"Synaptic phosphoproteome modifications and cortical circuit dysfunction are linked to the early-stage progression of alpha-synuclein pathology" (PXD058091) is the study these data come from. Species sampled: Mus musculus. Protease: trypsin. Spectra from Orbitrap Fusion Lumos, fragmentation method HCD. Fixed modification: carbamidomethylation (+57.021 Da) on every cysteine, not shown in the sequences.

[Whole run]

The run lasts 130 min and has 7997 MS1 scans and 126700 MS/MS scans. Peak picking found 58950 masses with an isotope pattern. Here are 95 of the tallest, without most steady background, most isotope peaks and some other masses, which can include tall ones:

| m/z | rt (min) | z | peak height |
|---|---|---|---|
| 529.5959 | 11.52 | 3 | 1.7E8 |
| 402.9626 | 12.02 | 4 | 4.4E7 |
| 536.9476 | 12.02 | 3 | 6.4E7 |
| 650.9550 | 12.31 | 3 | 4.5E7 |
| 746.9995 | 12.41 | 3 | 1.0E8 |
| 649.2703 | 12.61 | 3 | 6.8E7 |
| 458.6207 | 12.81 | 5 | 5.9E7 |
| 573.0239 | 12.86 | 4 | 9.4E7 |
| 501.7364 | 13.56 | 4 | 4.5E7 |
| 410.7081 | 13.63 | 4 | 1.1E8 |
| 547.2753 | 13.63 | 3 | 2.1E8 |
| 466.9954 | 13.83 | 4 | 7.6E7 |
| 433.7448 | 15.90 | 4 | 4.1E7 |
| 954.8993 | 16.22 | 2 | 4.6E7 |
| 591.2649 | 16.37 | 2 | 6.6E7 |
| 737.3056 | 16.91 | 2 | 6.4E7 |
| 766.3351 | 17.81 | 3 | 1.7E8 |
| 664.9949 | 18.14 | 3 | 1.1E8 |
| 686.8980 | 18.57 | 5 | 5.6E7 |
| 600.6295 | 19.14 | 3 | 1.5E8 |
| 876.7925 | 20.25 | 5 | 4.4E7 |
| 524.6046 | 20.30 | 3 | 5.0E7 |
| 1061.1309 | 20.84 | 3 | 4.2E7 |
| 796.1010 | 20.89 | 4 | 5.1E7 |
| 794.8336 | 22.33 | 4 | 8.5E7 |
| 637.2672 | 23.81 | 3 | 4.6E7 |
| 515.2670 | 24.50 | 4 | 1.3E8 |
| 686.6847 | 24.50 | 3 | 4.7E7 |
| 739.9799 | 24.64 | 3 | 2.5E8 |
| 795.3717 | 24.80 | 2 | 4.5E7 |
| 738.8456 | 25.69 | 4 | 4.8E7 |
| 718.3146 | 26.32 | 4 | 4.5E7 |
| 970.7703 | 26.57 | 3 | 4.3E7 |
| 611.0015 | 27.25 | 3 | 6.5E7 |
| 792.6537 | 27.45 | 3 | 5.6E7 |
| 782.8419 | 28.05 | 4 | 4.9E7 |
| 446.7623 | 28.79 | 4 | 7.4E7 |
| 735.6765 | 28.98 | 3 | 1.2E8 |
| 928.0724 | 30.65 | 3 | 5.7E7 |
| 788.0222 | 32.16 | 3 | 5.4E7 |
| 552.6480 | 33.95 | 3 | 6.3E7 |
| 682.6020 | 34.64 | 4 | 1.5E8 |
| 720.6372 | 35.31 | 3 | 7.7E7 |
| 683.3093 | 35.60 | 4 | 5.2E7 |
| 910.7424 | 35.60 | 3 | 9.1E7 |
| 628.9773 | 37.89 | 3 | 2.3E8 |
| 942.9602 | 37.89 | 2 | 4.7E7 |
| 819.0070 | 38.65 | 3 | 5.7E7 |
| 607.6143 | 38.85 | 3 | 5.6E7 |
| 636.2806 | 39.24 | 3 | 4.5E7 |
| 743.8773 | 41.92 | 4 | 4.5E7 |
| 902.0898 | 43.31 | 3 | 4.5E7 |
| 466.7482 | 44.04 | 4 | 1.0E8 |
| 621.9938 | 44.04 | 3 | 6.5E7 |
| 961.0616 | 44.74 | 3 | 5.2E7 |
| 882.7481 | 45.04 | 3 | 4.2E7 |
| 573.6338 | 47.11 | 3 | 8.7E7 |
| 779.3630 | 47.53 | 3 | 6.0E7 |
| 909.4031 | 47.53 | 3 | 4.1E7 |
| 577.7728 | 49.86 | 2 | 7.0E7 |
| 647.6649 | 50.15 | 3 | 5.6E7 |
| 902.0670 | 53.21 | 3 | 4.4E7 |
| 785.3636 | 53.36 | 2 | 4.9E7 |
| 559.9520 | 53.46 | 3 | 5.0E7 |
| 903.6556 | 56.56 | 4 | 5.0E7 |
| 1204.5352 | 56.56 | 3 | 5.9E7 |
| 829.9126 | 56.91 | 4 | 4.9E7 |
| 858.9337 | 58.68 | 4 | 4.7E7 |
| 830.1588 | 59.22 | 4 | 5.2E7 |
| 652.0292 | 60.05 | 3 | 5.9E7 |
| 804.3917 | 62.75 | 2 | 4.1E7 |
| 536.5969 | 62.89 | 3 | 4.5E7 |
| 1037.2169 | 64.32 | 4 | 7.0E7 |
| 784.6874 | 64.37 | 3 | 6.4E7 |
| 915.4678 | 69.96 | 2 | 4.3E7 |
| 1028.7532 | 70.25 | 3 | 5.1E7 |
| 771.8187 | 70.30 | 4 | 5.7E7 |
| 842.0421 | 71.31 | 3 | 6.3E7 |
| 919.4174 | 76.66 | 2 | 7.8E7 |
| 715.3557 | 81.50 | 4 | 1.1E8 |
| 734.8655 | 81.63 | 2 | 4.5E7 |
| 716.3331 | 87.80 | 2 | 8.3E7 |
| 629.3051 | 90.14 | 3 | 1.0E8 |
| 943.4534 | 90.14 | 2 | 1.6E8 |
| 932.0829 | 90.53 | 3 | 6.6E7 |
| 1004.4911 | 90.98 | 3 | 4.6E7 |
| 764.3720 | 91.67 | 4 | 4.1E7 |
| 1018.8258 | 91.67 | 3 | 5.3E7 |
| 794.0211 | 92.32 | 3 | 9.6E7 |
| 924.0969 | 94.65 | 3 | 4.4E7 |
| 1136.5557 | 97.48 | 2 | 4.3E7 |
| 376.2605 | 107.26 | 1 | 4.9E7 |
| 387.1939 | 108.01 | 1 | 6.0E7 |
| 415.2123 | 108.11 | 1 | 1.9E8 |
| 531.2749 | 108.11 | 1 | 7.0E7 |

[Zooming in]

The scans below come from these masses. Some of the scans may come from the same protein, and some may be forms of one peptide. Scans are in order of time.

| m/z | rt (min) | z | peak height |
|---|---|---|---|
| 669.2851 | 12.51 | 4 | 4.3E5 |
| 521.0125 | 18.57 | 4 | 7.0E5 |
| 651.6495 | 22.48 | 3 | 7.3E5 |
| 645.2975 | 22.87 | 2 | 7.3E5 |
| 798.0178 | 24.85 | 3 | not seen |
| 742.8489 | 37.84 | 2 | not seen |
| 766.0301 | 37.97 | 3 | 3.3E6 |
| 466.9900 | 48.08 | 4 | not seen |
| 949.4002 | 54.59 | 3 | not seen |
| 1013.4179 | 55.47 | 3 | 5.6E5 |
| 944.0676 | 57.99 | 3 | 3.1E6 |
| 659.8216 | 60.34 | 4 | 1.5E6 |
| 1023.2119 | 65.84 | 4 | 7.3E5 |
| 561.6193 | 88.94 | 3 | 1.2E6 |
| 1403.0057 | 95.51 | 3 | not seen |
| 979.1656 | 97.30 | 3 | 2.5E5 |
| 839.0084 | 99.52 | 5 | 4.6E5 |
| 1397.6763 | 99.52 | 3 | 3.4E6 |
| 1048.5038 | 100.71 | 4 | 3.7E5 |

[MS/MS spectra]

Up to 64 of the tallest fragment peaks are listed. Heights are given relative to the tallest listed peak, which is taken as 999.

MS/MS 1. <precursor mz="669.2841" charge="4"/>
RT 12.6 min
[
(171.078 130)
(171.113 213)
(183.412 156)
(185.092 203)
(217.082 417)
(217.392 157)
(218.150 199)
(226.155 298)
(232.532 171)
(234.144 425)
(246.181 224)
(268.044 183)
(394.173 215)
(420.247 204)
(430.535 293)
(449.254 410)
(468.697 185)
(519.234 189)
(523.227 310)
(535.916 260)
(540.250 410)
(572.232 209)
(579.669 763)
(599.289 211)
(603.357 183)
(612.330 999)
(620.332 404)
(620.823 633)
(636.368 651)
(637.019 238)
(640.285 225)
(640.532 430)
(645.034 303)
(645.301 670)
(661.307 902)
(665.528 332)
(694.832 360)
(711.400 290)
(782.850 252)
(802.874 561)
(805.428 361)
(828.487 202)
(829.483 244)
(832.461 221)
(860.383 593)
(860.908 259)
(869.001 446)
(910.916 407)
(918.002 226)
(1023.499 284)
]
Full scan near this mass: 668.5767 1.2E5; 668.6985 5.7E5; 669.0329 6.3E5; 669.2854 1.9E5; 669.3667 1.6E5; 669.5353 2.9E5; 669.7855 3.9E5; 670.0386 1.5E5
Match: QRGS[Phospho]ETDTDSEVHESASDKDSVSK [0.70] or QRGSET[Phospho]DTDSEVHESASDKDSVSK [0.15] or something unlisted [0.15]
Localization is not certain.
What each peak is (top candidate):
* 234.144 = y2
* 420.247 = y4
* 430.535 = y12³⁺
* 540.250 = b5-H3PO4
* 645.301 = y12²⁺
* 694.832 = y13²⁺
* 802.874 = y15²⁺
* 860.383 = y16²⁺
* 910.916 = y17²⁺
* 1023.499 = y10

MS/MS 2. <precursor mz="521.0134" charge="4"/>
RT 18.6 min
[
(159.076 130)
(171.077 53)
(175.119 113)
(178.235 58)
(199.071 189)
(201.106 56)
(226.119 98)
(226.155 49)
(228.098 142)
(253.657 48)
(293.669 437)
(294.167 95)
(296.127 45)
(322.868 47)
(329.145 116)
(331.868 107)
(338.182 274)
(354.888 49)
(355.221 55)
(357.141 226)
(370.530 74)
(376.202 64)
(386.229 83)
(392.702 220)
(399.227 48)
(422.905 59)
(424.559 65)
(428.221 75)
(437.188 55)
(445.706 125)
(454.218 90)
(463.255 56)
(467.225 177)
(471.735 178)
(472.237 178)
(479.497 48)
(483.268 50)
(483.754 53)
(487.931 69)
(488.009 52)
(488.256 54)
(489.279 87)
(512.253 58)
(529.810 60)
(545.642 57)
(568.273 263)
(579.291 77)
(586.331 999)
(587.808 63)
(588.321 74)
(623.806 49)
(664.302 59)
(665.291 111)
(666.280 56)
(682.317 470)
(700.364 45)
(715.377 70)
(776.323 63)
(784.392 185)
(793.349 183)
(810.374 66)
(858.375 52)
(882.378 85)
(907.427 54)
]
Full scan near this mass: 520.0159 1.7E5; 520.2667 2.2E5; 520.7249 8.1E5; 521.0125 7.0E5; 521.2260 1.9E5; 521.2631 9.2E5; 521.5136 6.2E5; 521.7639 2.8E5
Match: KKPTS[Phospho]PVKPMPQNTEYR [0.75] or KKPT[Phospho]SPVKPMPQNTEYR [0.15]
Localization is not certain.
What each peak is (top candidate):
* 175.119 = y1
* 338.182 = y2
* 424.559 = b11³⁺
* 445.706 = y7-NH3²⁺
* 454.218 = y7²⁺
* 467.225 = y3
* 568.273 = y4
* 579.291 = b10-NH3²⁺
* 587.808 = b10²⁺
* 664.302 = y5-H2O
* 665.291 = y5-NH3
* 682.317 = y5
* 700.364 = b12²⁺
* 793.349 = y6-NH3
* 810.374 = y6
* 907.427 = y7

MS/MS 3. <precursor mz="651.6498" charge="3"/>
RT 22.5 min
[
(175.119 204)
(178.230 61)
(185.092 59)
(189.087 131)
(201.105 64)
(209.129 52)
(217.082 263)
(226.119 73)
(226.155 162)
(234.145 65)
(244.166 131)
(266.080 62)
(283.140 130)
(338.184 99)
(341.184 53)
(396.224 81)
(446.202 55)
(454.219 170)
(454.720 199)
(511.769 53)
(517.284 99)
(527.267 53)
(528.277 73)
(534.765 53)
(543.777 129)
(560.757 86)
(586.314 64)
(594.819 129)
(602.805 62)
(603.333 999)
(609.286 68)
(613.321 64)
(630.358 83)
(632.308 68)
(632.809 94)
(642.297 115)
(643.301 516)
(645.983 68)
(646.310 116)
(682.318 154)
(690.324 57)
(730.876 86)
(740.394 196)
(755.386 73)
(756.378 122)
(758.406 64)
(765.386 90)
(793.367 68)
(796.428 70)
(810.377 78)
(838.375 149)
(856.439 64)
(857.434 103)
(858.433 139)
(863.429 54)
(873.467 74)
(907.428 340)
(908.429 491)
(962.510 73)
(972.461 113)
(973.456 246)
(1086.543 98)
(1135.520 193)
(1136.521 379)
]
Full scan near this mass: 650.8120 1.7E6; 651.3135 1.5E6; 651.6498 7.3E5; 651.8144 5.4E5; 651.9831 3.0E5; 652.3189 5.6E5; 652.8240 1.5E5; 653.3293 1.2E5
Match: KPTS[Phospho]PVKPMPQNTEYR [0.75] or KPT[Phospho]SPVKPMPQNTEYR [0.25]
Localization is not certain.
What each peak is (top candidate):
* 175.119 = y1
* 209.129 = b2-NH3
* 226.155 = b2
* 338.184 = y2
* 396.224 = b4-H3PO4
* 454.219 = y7²⁺
* 632.308 = y10²⁺
* 632.809 = y10²⁺ M+1
* 682.318 = y5
* 690.324 = b6
* 810.377 = y6
* 907.428 = y7
* 1135.520 = y9

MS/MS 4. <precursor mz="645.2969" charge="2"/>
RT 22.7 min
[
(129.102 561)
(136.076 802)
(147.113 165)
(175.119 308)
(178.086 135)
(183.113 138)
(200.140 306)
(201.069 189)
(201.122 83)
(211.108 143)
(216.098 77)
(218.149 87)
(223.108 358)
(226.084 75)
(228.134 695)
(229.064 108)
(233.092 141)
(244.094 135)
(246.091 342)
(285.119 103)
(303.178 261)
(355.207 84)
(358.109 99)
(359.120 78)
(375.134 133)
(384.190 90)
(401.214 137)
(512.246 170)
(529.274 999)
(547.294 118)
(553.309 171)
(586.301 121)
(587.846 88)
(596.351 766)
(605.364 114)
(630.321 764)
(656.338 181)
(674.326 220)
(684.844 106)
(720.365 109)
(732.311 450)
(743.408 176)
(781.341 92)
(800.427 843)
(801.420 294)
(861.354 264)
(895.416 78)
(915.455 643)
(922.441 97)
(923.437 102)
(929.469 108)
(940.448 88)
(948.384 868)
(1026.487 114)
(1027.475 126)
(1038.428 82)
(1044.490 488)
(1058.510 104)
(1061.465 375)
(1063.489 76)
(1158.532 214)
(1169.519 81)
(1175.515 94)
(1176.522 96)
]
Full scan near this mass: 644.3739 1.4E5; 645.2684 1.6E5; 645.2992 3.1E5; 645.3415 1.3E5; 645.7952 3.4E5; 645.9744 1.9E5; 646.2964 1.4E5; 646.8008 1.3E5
Match: MNEDGLTPEQR [0.99]
What each peak is:
* 175.119 = y1
* 229.064 = b2-NH3
* 246.091 = b2
* 303.178 = y2
* 358.109 = b3-NH3
* 359.120 = internal-NED
* 375.134 = b3
* 512.246 = y4-NH3
* 529.274 = y4
* 630.321 = y5
* 743.408 = y6
* 800.427 = y7
* 915.455 = y8
* 1026.487 = y9-H2O
* 1027.475 = y9-NH3
* 1044.490 = y9
* 1158.532 = y10
Probably mixed in: INISEGNCPER, charge 2, m/z 644.80; its peaks: b2 228.134, y3 401.214, y6 732.311, y7 861.354, y8 948.384, y9 1061.465, y10 1175.515

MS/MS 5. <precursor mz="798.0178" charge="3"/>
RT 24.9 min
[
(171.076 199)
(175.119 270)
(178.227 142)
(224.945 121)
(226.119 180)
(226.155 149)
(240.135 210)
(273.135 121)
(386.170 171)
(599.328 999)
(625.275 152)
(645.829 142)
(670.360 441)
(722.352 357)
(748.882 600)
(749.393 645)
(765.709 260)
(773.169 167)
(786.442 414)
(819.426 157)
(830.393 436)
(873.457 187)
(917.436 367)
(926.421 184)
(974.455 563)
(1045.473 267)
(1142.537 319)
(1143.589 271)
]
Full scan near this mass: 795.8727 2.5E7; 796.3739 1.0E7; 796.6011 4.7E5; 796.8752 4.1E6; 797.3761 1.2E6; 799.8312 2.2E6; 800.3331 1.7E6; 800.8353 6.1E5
Match: STAGS[Phospho]PPAAAGSGTGPAGSCAPAAGAGR [0.50] or S[Phospho]TAGSPPAAAGSGTGPAGSCAPAAGAGR [0.25] or ST[Phospho]AGSPPAAAGSGTGPAGSCAPAAGAGR [0.10] or something unlisted [0.15]
Localization is not certain.
What each peak is (top candidate):
* 171.076 = b2-H2O
* 175.119 = y1
* 226.119 = internal-GPA
* 240.135 = internal-PAA
* 386.170 = b5-H3PO4
* 599.328 = y7
* 670.360 = y8
* 722.352 = b9-H3PO4
* 830.393 = y9
* 917.436 = y10
* 974.455 = y11
* 1045.473 = y12
* 1142.537 = y13

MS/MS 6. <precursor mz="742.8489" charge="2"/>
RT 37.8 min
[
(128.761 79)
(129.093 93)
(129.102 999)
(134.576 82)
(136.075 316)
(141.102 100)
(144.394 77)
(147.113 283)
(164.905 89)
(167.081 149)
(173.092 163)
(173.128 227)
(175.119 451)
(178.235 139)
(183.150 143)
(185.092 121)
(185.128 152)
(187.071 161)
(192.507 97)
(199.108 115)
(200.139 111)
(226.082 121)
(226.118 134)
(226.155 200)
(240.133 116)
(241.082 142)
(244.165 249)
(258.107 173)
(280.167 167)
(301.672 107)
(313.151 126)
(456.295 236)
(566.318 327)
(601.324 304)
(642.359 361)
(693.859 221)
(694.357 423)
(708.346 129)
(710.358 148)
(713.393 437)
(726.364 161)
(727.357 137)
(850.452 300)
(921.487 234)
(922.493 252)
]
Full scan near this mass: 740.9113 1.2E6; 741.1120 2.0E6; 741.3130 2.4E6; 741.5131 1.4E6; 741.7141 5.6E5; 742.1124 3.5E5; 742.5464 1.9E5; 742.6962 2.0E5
Match: GES[Phospho]PLAHAGEPALR [0.99]
What each peak is:
* 175.119 = y1
* 187.071 = b2
* 258.107 = internal-AGE
* 456.295 = y4
* 566.318 = y11²⁺
* 642.359 = y6
* 693.859 = precursor-H3PO4²⁺
* 713.393 = y7
* 850.452 = y8
* 921.487 = y9
* 922.493 = y9 M+1

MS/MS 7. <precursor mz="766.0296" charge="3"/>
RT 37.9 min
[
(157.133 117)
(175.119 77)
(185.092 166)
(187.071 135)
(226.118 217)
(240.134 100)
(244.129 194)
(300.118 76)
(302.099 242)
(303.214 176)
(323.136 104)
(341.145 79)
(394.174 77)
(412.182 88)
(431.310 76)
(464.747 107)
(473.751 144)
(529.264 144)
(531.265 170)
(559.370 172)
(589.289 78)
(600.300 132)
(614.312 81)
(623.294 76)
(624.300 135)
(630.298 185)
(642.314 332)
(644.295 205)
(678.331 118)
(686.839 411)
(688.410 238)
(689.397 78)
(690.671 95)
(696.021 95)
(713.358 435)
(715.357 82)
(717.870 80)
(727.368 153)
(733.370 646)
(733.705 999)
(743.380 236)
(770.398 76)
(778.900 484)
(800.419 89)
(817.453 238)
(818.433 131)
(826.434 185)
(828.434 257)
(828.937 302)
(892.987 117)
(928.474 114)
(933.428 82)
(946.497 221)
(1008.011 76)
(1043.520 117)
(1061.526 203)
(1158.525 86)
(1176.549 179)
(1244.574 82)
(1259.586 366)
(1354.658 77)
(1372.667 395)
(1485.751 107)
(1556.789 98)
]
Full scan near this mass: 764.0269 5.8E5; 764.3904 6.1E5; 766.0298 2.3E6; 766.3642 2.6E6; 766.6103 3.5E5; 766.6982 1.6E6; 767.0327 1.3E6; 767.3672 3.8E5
Match: MVGTVIMMKM[Oxidation]NEDGLTPEQR [0.30] or MVGTVIMM[Oxidation]KMNEDGLTPEQR [0.15] or MVGTVIM[Oxidation]MKMNEDGLTPEQR [0.10] or something unlisted [0.45]
Localization is not certain.
What each peak is (top candidate):
* 175.119 = y1
* 529.264 = y4
* 644.295 = y11-H2O²⁺
* 800.419 = y7
* 1158.525 = y10

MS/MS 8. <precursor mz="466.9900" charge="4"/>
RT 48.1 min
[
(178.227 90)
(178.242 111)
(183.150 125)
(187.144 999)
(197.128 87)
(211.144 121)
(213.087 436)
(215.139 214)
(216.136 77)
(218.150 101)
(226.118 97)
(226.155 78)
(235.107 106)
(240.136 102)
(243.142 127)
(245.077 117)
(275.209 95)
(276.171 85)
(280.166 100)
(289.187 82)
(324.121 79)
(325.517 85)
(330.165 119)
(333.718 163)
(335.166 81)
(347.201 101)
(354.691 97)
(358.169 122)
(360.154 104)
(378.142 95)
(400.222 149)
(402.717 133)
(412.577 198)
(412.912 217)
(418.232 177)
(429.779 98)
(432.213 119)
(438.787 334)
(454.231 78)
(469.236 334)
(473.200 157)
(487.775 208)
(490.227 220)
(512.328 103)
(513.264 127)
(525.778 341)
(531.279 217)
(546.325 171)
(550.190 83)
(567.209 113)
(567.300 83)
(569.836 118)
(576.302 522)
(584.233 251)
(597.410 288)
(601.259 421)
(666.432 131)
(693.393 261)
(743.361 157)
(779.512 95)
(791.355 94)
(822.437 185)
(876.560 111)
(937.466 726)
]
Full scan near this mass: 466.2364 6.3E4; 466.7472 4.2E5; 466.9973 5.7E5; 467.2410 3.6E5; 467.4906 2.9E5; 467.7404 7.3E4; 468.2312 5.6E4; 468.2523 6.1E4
Match: NKDDQITLDEFKEAAK [0.99]
What each peak is:
* 218.150 = y2
* 226.118 = b2-NH3
* 243.142 = b2
* 289.187 = y3
* 330.165 = internal-TLD
* 347.201 = y6²⁺
* 358.169 = b3
* 400.222 = y4-H2O
* 402.717 = y7-H2O²⁺
* 418.232 = y4
* 469.236 = y8²⁺
* 473.200 = b4
* 525.778 = y9²⁺
* 546.325 = y5
* 567.300 = y10-H2O²⁺
* 576.302 = y10²⁺
* 584.233 = b5-NH3
* 601.259 = b5
* 693.393 = y6
* 822.437 = y7
* 937.466 = y8

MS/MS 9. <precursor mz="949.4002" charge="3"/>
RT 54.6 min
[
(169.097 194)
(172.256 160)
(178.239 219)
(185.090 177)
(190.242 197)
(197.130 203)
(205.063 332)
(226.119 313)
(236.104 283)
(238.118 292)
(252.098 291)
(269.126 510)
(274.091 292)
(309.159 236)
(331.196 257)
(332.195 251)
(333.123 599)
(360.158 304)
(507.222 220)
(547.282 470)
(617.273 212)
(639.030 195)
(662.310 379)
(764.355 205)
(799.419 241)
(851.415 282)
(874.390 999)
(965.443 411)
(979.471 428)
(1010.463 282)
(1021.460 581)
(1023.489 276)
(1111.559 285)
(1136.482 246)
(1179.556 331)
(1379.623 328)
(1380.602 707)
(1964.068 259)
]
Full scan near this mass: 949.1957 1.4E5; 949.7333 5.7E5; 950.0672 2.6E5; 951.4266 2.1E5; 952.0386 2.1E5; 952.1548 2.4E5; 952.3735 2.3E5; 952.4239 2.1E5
Match: M[Oxidation]GQAGSTISNS[Phospho]HAQPFDFPDDSQNAK [0.25] or M[Oxidation]GQAGSTIS[Phospho]NSHAQPFDFPDDSQNAK [0.25] or M[Oxidation]GQAGS[Phospho]TISNSHAQPFDFPDDSQNAK [0.25] or M[Oxidation]GQAGST[Phospho]ISNSHAQPFDFPDDSQNAK [0.15]
Localization is not certain.
What each peak is (top candidate):
* 205.063 = b2
* 269.126 = b3-CH4SO
* 332.195 = y3
* 333.123 = b3
* 360.158 = internal-PFD
* 507.222 = internal-PFDF
* 547.282 = y5
* 662.310 = y6
* 874.390 = y8
* 1021.460 = y9
* 1136.482 = y10
* 1380.602 = y12

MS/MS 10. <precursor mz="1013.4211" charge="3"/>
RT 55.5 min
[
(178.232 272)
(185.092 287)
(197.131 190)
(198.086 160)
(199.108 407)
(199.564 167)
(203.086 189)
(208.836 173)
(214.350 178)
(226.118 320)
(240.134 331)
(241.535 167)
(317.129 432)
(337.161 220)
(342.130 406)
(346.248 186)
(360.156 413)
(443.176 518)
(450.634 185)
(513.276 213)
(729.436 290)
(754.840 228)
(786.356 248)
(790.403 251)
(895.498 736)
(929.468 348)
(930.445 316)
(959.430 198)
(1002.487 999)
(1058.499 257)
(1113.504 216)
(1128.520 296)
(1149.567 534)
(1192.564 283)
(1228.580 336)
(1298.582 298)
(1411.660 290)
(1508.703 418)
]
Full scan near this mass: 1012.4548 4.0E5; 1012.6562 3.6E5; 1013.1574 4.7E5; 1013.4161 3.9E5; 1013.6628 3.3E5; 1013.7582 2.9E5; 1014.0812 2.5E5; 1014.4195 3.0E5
Match: MGQAGSTIS[Phospho]NS[Phospho]HAQPFDFPDDSQNAKK [0.20] or MGQAGS[Phospho]TIS[Phospho]NSHAQPFDFPDDSQNAKK [0.20] or MGQAGS[Phospho]TISNS[Phospho]HAQPFDFPDDSQNAKK [0.15] or MGQAGS[Phospho]T[Phospho]ISNSHAQPFDFPDDSQNAKK [0.10] or something unlisted [0.35]
Localization is not certain.
What each peak is (top candidate):
* 317.129 = b3
* 337.161 = internal-HAQ
* 346.248 = y3
* 360.156 = internal-PFD
* 754.840 = y13²⁺
* 790.403 = y7
* 1002.487 = y9
* 1149.567 = y10
* 1411.660 = y12
* 1508.703 = y13

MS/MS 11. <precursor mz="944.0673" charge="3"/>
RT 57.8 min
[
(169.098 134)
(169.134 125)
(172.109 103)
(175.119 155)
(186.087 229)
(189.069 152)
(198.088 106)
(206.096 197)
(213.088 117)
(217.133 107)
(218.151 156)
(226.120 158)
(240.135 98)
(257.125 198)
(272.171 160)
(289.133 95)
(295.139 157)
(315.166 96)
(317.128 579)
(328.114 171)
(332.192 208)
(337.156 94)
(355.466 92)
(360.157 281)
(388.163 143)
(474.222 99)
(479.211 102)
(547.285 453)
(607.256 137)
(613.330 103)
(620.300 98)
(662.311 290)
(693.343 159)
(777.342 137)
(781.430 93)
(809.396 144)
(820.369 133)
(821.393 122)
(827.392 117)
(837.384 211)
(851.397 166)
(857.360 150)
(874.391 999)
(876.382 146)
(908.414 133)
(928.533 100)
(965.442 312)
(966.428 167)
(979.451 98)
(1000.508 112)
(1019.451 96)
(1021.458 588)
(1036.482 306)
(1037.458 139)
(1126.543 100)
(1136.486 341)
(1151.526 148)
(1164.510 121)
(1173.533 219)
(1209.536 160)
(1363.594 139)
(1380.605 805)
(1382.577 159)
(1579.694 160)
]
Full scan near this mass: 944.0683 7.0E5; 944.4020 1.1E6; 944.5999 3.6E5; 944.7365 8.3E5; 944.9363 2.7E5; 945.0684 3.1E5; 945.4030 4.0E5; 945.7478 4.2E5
Match: MGQAGS[Phospho]TISNSHAQPFDFPDDSQNAK [0.30] or MGQAGSTIS[Phospho]NSHAQPFDFPDDSQNAK [0.25] or MGQAGST[Phospho]ISNSHAQPFDFPDDSQNAK [0.25] or MGQAGSTISNS[Phospho]HAQPFDFPDDSQNAK [0.20]
Localization is not certain.
What each peak is (top candidate):
* 186.087 = internal-GQ
* 189.069 = b2
* 213.088 = internal-PD
* 218.151 = y2
* 226.120 = internal-QP
* 257.125 = internal-GQA
* 289.133 = a3
* 315.166 = y3-NH3
* 317.128 = b3
* 328.114 = internal-PDD
* 332.192 = y3
* 360.157 = internal-PFD
* 388.163 = b4
* 547.285 = y5
* 662.311 = y6
* 777.342 = y7
* 857.360 = y8-NH3
* 874.391 = y8
* 1021.458 = y9
* 1136.486 = y10
* 1363.594 = y12-NH3
* 1380.605 = y12
* 1579.694 = y14

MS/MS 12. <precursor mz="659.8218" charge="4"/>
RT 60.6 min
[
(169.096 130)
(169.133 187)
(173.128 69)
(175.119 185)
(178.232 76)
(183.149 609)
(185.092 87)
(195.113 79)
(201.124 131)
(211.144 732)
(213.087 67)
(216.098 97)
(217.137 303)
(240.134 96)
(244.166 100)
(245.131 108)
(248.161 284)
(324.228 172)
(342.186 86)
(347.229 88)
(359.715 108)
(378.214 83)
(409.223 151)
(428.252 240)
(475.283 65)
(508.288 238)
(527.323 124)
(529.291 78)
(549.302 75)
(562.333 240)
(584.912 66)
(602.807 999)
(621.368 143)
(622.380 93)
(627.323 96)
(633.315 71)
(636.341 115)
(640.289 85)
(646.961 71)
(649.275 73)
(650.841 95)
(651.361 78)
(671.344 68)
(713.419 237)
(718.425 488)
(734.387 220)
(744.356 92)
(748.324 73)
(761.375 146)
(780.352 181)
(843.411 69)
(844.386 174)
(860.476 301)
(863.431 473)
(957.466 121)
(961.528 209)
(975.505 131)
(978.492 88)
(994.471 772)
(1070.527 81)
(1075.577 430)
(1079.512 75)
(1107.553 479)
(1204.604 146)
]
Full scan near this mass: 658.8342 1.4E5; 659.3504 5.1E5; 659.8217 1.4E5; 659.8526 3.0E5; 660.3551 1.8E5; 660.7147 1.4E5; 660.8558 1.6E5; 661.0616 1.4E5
Match: SGAQTPKS[Phospho]PPEHYVQETPLVFSR at M+1 [0.40] or SGAQTPKSPPEHY[Phospho]VQETPLVFSR at M+1 [0.25] or SGAQT[Phospho]PKSPPEHYVQETPLVFSR at M+1 [0.25] or something unlisted [0.10]
Localization is not certain.
What each peak is (top candidate):
* 175.119 = y1
* 216.098 = b3
* 359.715 = y6²⁺
* 409.223 = y3
* 508.288 = y4
* 621.368 = y5
* 640.289 = b12-H2O²⁺
* 649.275 = b12²⁺
* 718.425 = y6
* 780.352 = b14²⁺
* 844.386 = b15²⁺

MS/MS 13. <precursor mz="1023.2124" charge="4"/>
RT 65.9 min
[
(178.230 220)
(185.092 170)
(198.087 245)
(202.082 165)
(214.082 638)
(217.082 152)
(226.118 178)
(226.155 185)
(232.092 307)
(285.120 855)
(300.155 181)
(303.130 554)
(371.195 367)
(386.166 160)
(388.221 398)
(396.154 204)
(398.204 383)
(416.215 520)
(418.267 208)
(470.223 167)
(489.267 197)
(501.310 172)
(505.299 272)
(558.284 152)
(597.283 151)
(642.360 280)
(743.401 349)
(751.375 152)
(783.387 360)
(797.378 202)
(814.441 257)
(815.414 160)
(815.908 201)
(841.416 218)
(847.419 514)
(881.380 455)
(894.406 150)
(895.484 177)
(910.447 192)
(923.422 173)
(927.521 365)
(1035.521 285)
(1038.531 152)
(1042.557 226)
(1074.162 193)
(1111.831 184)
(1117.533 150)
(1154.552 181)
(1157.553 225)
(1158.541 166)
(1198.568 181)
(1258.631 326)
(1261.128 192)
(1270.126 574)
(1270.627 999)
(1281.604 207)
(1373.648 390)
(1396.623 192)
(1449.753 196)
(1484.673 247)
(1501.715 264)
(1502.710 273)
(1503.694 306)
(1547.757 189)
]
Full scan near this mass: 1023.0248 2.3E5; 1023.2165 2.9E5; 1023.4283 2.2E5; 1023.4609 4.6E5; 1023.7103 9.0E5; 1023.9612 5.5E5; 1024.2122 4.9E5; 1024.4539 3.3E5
Match: SGSALLQS[Phospho]QS[Phospho]STEDPKDEPTELKQDSEDLATHSSALK [0.25] or SGSALLQS[Phospho]QSS[Phospho]TEDPKDEPTELKQDSEDLATHSSALK [0.25] or SGSALLQSQS[Phospho]S[Phospho]TEDPKDEPTELKQDSEDLATHSSALK [0.15] or SGSALLQS[Phospho]QSST[Phospho]EDPKDEPTELKQDSEDLATHSSALK [0.15] or something unlisted [0.20]
Localization is not certain.
What each peak is (top candidate):
* 214.082 = b3-H2O
* 217.082 = internal-SE
* 226.155 = internal-PK
* 232.092 = b3
* 285.120 = b4-H2O
* 300.155 = internal-DLA
* 303.130 = b4
* 388.221 = a5
* 398.204 = b5-H2O
* 416.215 = b5
* 418.267 = y4
* 470.223 = internal-EDPK
* 505.299 = y5
* 642.360 = y6
* 743.401 = y7
* 814.441 = y8
* 815.414 = y15²⁺
* 927.521 = y9
* 1035.521 = y19²⁺
* 1042.557 = y10
* 1154.552 = y11-NH3
* 1157.553 = y21²⁺
* 1258.631 = y12
* 1261.128 = y23-H2O²⁺
* 1270.126 = y23²⁺
* 1270.627 = y23²⁺ M+1
* 1373.648 = y13
* 1484.673 = y14-NH3
* 1501.715 = y14
* 1502.710 = y14 M+1

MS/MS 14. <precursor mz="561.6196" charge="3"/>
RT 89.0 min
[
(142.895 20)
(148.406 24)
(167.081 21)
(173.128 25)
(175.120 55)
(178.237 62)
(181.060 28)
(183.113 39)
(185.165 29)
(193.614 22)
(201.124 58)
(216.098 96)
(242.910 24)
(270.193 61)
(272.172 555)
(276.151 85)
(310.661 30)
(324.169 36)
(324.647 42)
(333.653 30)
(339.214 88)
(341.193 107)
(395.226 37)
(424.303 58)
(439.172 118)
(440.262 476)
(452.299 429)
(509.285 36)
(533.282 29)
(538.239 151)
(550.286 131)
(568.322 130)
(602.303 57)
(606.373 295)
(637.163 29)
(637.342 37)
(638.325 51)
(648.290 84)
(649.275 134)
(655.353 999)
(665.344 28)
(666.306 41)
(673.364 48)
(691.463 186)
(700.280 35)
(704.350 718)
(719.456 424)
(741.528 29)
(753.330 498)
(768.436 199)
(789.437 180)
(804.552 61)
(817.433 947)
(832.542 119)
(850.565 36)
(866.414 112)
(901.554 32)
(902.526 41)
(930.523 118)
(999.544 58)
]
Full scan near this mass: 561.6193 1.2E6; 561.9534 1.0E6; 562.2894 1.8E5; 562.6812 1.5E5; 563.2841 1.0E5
Match: RLS[Phospho]LPGLLSQVS[Phospho]PR [0.99]
What each peak is:
* 173.128 = internal-LS-CO
* 175.120 = y1
* 183.113 = internal-LS-H2O
* 201.124 = internal-LS
* 216.098 = internal-SQ
* 270.193 = b2
* 272.172 = y2
* 324.169 = b5²⁺
* 324.647 = y5-H2O²⁺
* 333.653 = y5²⁺
* 339.214 = b3-H3PO4
* 341.193 = y3-H3PO4
* 439.172 = y3
* 440.262 = y4-H3PO4
* 452.299 = b4-H3PO4
* 538.239 = y4
* 568.322 = y5-H3PO4
* 606.373 = b6-H3PO4
* 648.290 = y5-H2O
* 649.275 = y5-NH3
* 655.353 = y6-H3PO4
* 704.350 = b6
* 719.456 = b7-H3PO4
* 753.330 = y6
* 768.436 = y7-H3PO4
* 789.437 = a7
* 817.433 = b7
* 832.542 = b8-H3PO4
* 866.414 = y7
* 902.526 = a8
* 930.523 = b8
* 999.544 = b9-H2O

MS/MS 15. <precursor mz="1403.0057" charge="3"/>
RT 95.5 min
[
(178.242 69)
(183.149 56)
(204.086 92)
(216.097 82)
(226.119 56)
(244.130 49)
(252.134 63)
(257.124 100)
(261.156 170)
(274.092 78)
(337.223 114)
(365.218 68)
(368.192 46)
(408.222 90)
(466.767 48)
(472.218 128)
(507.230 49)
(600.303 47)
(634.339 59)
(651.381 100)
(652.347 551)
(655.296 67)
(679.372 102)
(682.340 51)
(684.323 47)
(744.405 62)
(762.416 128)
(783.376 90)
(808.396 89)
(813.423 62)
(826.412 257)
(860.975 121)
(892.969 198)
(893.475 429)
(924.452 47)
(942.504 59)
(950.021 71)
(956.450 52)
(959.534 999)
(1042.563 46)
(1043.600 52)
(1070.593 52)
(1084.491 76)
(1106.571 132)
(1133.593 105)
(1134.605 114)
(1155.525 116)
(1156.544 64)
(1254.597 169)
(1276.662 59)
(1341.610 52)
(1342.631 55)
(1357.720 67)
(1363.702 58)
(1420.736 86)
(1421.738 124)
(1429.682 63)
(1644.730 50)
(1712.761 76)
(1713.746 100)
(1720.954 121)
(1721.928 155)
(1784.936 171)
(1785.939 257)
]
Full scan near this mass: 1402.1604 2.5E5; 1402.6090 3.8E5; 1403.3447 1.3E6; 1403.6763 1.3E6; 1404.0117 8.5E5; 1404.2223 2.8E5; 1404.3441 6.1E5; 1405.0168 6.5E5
Match: SQQQKPEEEAVSSSQS[Phospho]PTATEIPGPLGSGLM[Oxidation]PPLPFFNK [0.55] or SQQQKPEEEAVSSS[Phospho]QSPTATEIPGPLGSGLM[Oxidation]PPLPFFNK [0.10] or SQQQKPEEEAVSS[Phospho]SQSPTATEIPGPLGSGLM[Oxidation]PPLPFFNK [0.10] or SQQQKPEEEAVSSSQSPTAT[Phospho]EIPGPLGSGLM[Oxidation]PPLPFFNK [0.05] or something unlisted [0.20]
Localization is not certain.
What each peak is (top candidate):
* 216.097 = b2
* 244.130 = y2-NH3
* 252.134 = internal-PGP
* 257.124 = internal-QQ
* 261.156 = y2
* 365.218 = internal-IPGP
* 408.222 = y3
* 472.218 = b4
* 600.303 = b5
* 652.347 = y5
* 655.296 = internal-PEEEAV
* 808.396 = b7-H2O
* 826.412 = b7
* 860.975 = y17-CH4SO²⁺
* 892.969 = y17²⁺
* 942.504 = y8-NH3
* 959.534 = y8
* 1084.491 = b9
* 1106.571 = y9
* 1155.525 = b10
* 1254.597 = b11
* 1276.662 = y11
* 1341.610 = b12
* 1363.702 = y12
* 1420.736 = y13
* 1421.738 = y13 M+1
* 1712.761 = b16-H3PO4
* 1784.936 = y17
* 1785.939 = y17 M+1

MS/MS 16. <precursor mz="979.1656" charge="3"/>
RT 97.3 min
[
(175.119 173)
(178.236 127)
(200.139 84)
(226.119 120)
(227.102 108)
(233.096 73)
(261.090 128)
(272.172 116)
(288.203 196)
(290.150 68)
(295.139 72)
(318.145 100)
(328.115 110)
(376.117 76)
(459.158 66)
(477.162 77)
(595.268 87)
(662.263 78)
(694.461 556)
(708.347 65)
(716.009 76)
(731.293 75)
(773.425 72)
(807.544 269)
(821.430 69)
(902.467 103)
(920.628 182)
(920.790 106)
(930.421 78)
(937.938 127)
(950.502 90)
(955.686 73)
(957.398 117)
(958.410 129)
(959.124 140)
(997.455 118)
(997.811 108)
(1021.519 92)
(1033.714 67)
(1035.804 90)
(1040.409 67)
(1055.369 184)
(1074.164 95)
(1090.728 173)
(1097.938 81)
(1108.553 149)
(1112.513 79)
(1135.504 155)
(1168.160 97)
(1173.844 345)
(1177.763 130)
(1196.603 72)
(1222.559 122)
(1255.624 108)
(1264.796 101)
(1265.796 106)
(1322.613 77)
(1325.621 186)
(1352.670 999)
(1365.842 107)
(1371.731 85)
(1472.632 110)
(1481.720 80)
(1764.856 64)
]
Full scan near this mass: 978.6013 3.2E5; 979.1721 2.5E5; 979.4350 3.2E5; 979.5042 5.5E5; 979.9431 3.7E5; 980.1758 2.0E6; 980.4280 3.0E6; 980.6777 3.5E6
Match: SDSRSES[Phospho]PEPGYVVTSSGLLLPVLLPR [0.85] or S[Phospho]DSRSESPEPGYVVTSSGLLLPVLLPR [0.05]
Localization is not certain.
What each peak is (top candidate):
* 175.119 = y1
* 272.172 = y2
* 318.145 = internal-PGY
* 694.461 = y6
* 731.293 = b7-H3PO4
* 807.544 = y7
* 920.628 = y8
* 957.398 = b9-H3PO4
* 958.410 = b9-H3PO4 M+1
* 1033.714 = y9
* 1055.369 = b9
* 1090.728 = y10
* 1112.513 = b21-H2O²⁺
* 1177.763 = y11
* 1264.796 = y12
* 1265.796 = y12 M+1
* 1365.842 = y13

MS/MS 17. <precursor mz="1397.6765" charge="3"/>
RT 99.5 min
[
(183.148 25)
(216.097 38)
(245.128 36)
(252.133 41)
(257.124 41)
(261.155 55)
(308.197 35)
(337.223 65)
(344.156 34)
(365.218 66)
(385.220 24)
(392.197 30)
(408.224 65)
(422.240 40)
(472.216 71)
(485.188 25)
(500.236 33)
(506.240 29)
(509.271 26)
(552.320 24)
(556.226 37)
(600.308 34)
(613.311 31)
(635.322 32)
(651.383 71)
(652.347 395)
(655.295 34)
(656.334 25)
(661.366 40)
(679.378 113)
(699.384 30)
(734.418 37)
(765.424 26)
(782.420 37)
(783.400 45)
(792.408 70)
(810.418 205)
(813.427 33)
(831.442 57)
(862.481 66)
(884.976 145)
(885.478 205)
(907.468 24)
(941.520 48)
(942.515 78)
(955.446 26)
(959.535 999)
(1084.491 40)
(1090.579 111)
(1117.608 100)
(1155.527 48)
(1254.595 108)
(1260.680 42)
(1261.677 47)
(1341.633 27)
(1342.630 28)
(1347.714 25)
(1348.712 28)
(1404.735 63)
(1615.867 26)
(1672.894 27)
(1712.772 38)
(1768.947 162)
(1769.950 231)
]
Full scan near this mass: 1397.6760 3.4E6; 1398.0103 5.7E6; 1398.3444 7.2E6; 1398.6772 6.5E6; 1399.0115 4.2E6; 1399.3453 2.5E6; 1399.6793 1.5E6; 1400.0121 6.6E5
Match: SQQQKPEEEAVSSSQS[Phospho]PTATEIPGPLGSGLMPPLPFFNK [0.65] or SQQQKPEEEAVSSS[Phospho]QSPTATEIPGPLGSGLMPPLPFFNK [0.10] or SQQQKPEEEAVSS[Phospho]SQSPTATEIPGPLGSGLMPPLPFFNK [0.10]
Localization is not certain.
What each peak is (top candidate):
* 216.097 = b2
* 245.128 = internal-PF
* 252.133 = internal-PGP
* 257.124 = internal-QQ
* 261.155 = y2
* 308.197 = internal-PPL
* 344.156 = b3
* 365.218 = internal-IPGP
* 385.220 = internal-QQK
* 392.197 = internal-PFF
* 408.224 = y3
* 422.240 = internal-PGPLG
* 472.216 = b4
* 485.188 = internal-PEEE
* 500.236 = internal-PTATE
* 506.240 = internal-PFFN
* 509.271 = internal-PGPLGS
* 552.320 = internal-PPLPF
* 556.226 = internal-PEEEA
* 600.308 = b5
* 635.322 = y5-NH3
* 652.347 = y5
* 655.295 = internal-PEEEAV
* 699.384 = internal-PPLPFF
* 765.424 = y6
* 862.481 = y7
* 884.976 = y17²⁺
* 885.478 = y17²⁺ M+1
* 941.520 = y18²⁺
* 942.515 = y8-NH3
* 955.446 = b8
* 959.535 = y8
* 1084.491 = b9
* 1090.579 = y9
* 1155.527 = b10
* 1254.595 = b11
* 1260.680 = y11
* 1261.677 = y11 M+1
* 1341.633 = b12
* 1342.630 = b12 M+1
* 1347.714 = y12
* 1348.712 = y12 M+1
* 1404.735 = y13
* 1712.772 = b16-H3PO4
* 1768.947 = y17
* 1769.950 = y17 M+1

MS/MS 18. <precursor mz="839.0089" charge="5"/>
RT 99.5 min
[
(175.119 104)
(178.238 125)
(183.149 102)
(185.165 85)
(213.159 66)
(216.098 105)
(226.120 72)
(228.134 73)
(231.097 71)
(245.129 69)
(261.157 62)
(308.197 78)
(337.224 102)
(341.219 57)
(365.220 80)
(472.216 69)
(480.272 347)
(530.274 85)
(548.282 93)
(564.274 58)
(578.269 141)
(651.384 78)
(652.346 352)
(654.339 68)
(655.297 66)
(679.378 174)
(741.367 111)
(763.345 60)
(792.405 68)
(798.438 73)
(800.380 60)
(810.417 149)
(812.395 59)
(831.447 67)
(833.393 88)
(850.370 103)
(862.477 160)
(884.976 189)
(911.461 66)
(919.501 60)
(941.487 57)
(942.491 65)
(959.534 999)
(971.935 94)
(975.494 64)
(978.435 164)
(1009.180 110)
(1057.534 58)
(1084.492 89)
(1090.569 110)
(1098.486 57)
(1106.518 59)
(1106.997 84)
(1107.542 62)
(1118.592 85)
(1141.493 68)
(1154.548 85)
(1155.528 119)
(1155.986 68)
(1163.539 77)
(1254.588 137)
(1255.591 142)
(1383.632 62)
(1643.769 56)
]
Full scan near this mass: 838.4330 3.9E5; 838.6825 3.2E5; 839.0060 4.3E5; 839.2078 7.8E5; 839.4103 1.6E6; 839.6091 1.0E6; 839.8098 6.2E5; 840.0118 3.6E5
Match: SQQQKPEEEAVSSSQS[Phospho]PTATEIPGPLGSGLMPPLPFFNK [0.55] or SQQQKPEEEAVSSS[Phospho]QSPTATEIPGPLGSGLMPPLPFFNK [0.10] or SQQQKPEEEAVSS[Phospho]SQSPTATEIPGPLGSGLMPPLPFFNK [0.10] or SQQQKPEEEAVSSSQSPT[Phospho]ATEIPGPLGSGLMPPLPFFNK [0.05] or something unlisted [0.20]
Localization is not certain.
What each peak is (top candidate):
* 216.098 = b2
* 231.097 = internal-TE
* 245.129 = internal-PF
* 261.157 = y2
* 308.197 = internal-PPL
* 365.220 = internal-IPGP
* 472.216 = b4
* 480.272 = y8²⁺
* 578.269 = b10²⁺
* 652.346 = y5
* 655.297 = internal-PEEEAV
* 862.477 = y7
* 884.976 = y17²⁺
* 959.534 = y8
* 1084.492 = b9
* 1090.569 = y9
* 1106.518 = b21-H3PO4²⁺
* 1155.528 = b10
* 1254.588 = b11
* 1255.591 = b11 M+1
* 1643.769 = b15

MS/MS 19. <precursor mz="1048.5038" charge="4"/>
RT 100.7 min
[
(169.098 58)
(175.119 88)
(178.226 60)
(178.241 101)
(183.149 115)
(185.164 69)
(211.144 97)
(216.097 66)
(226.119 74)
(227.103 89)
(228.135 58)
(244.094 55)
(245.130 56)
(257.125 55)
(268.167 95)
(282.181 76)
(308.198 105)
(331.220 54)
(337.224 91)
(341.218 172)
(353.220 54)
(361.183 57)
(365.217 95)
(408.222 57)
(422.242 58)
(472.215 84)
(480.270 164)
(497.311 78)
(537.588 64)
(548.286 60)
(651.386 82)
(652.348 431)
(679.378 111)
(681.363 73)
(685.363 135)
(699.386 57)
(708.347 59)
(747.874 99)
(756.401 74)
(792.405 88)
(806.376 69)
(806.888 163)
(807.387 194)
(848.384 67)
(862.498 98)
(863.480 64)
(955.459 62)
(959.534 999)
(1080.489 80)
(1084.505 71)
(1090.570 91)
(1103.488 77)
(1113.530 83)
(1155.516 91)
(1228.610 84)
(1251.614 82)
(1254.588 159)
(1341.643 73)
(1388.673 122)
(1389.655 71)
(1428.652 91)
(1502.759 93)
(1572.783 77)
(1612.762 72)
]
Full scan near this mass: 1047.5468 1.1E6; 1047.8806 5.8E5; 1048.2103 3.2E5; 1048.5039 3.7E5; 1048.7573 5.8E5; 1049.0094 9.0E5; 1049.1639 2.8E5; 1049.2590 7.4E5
Match: SQQQKPEEEAVSSSQS[Phospho]PTATEIPGPLGSGLMPPLPFFNK [0.60] or SQQQKPEEEAVSSS[Phospho]QSPTATEIPGPLGSGLMPPLPFFNK [0.10] or SQQQKPEEEAVSSSQSPTATEIPGPLGS[Phospho]GLMPPLPFFNK [0.05] or SQQQKPEEEAVSSSQSPT[Phospho]ATEIPGPLGSGLMPPLPFFNK [0.05] or something unlisted [0.20]
Localization is not certain.
What each peak is (top candidate):
* 216.097 = b2
* 268.167 = internal-IPG
* 308.198 = internal-PPL
* 365.217 = internal-IPGP
* 408.222 = y3
* 422.242 = internal-PGPLG
* 472.215 = b4
* 480.270 = y8²⁺
* 652.348 = y5
* 699.386 = internal-PPLPFF
* 862.498 = y7
* 955.459 = b8
* 959.534 = y8
* 1084.505 = b9
* 1090.570 = y9
* 1155.516 = b10
* 1254.588 = b11
* 1341.643 = b12
* 1428.652 = b13

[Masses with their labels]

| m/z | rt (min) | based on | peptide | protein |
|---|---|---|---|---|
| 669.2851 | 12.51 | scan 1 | QRGS[Phospho]ETDTDSEVHESASDKDSVSK (site uncertain) | Prrc2c |
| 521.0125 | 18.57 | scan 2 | KKPTS[Phospho]PVKPMPQNTEYR (site uncertain) | Apc |
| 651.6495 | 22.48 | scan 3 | KPTS[Phospho]PVKPMPQNTEYR (site uncertain) | Apc |
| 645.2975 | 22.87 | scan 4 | MNEDGLTPEQR | Vsnl1 |
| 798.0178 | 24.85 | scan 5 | STAGS[Phospho]PPAAAGSGTGPAGSCAPAAGAGR (site uncertain) | Glcci1 |
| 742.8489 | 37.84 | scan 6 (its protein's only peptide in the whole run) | GES[Phospho]PLAHAGEPALR | Ccser1 (rests on one peptide) |
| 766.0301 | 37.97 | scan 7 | MVGTVIMMKM[Oxidation]NEDGLTPEQR (only a guess) | Vsnl1, if the peptide is right |
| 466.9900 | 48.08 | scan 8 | NKDDQITLDEFKEAAK | Vsnl1 |
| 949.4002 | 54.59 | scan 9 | M[Oxidation]GQAGSTISNS[Phospho]HAQPFDFPDDSQNAK (site uncertain) | Gja1 |
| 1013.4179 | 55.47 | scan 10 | MGQAGSTIS[Phospho]NS[Phospho]HAQPFDFPDDSQNAKK (only a guess) | Gja1, if the peptide is right |
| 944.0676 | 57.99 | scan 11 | MGQAGS[Phospho]TISNSHAQPFDFPDDSQNAK (site uncertain) | Gja1 |
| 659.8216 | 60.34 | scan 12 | SGAQTPKS[Phospho]PPEHYVQETPLVFSR at M+1 (site uncertain) | Apc |
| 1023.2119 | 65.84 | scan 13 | SGSALLQS[Phospho]QS[Phospho]STEDPKDEPTELKQDSEDLATHSSALK (only a guess) | Rnf20, if the peptide is right |
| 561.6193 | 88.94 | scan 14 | RLS[Phospho]LPGLLSQVS[Phospho]PR | Als2 |
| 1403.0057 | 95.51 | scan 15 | SQQQKPEEEAVSSSQS[Phospho]PTATEIPGPLGSGLM[Oxidation]PPLPFFNK (uncertain) | Rtn1, if the peptide is right |
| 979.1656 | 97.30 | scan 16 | SDSRSES[Phospho]PEPGYVVTSSGLLLPVLLPR (site uncertain) | Als2 |
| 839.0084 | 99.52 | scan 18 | SQQQKPEEEAVSSSQS[Phospho]PTATEIPGPLGSGLMPPLPFFNK (uncertain) | Rtn1, if the peptide is right |
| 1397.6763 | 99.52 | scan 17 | SQQQKPEEEAVSSSQS[Phospho]PTATEIPGPLGSGLMPPLPFFNK (site uncertain) | Rtn1 |
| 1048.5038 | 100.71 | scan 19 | SQQQKPEEEAVSSSQS[Phospho]PTATEIPGPLGSGLMPPLPFFNK (uncertain) | Rtn1, if the peptide is right |

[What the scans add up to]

- Scans 2, 3 and 12: 3 peptides of Adenomatous polyposis coli protein (Apc, Q61315). These scans cover residues 1363-1385 and 1768-1784 of its 2845 residues.
- Scans 4 and 8: 2 peptides of Visinin-like protein 1 (Vsnl1, P62761). These scans cover residues 140-150 and 161-176 of its 191 residues. Scan 7 may belong here too.
- Scans 14 and 16: 2 peptides of Alsin (Als2, Q920R0). These scans cover residues 475-488 and 1452-1478 of its 1651 residues.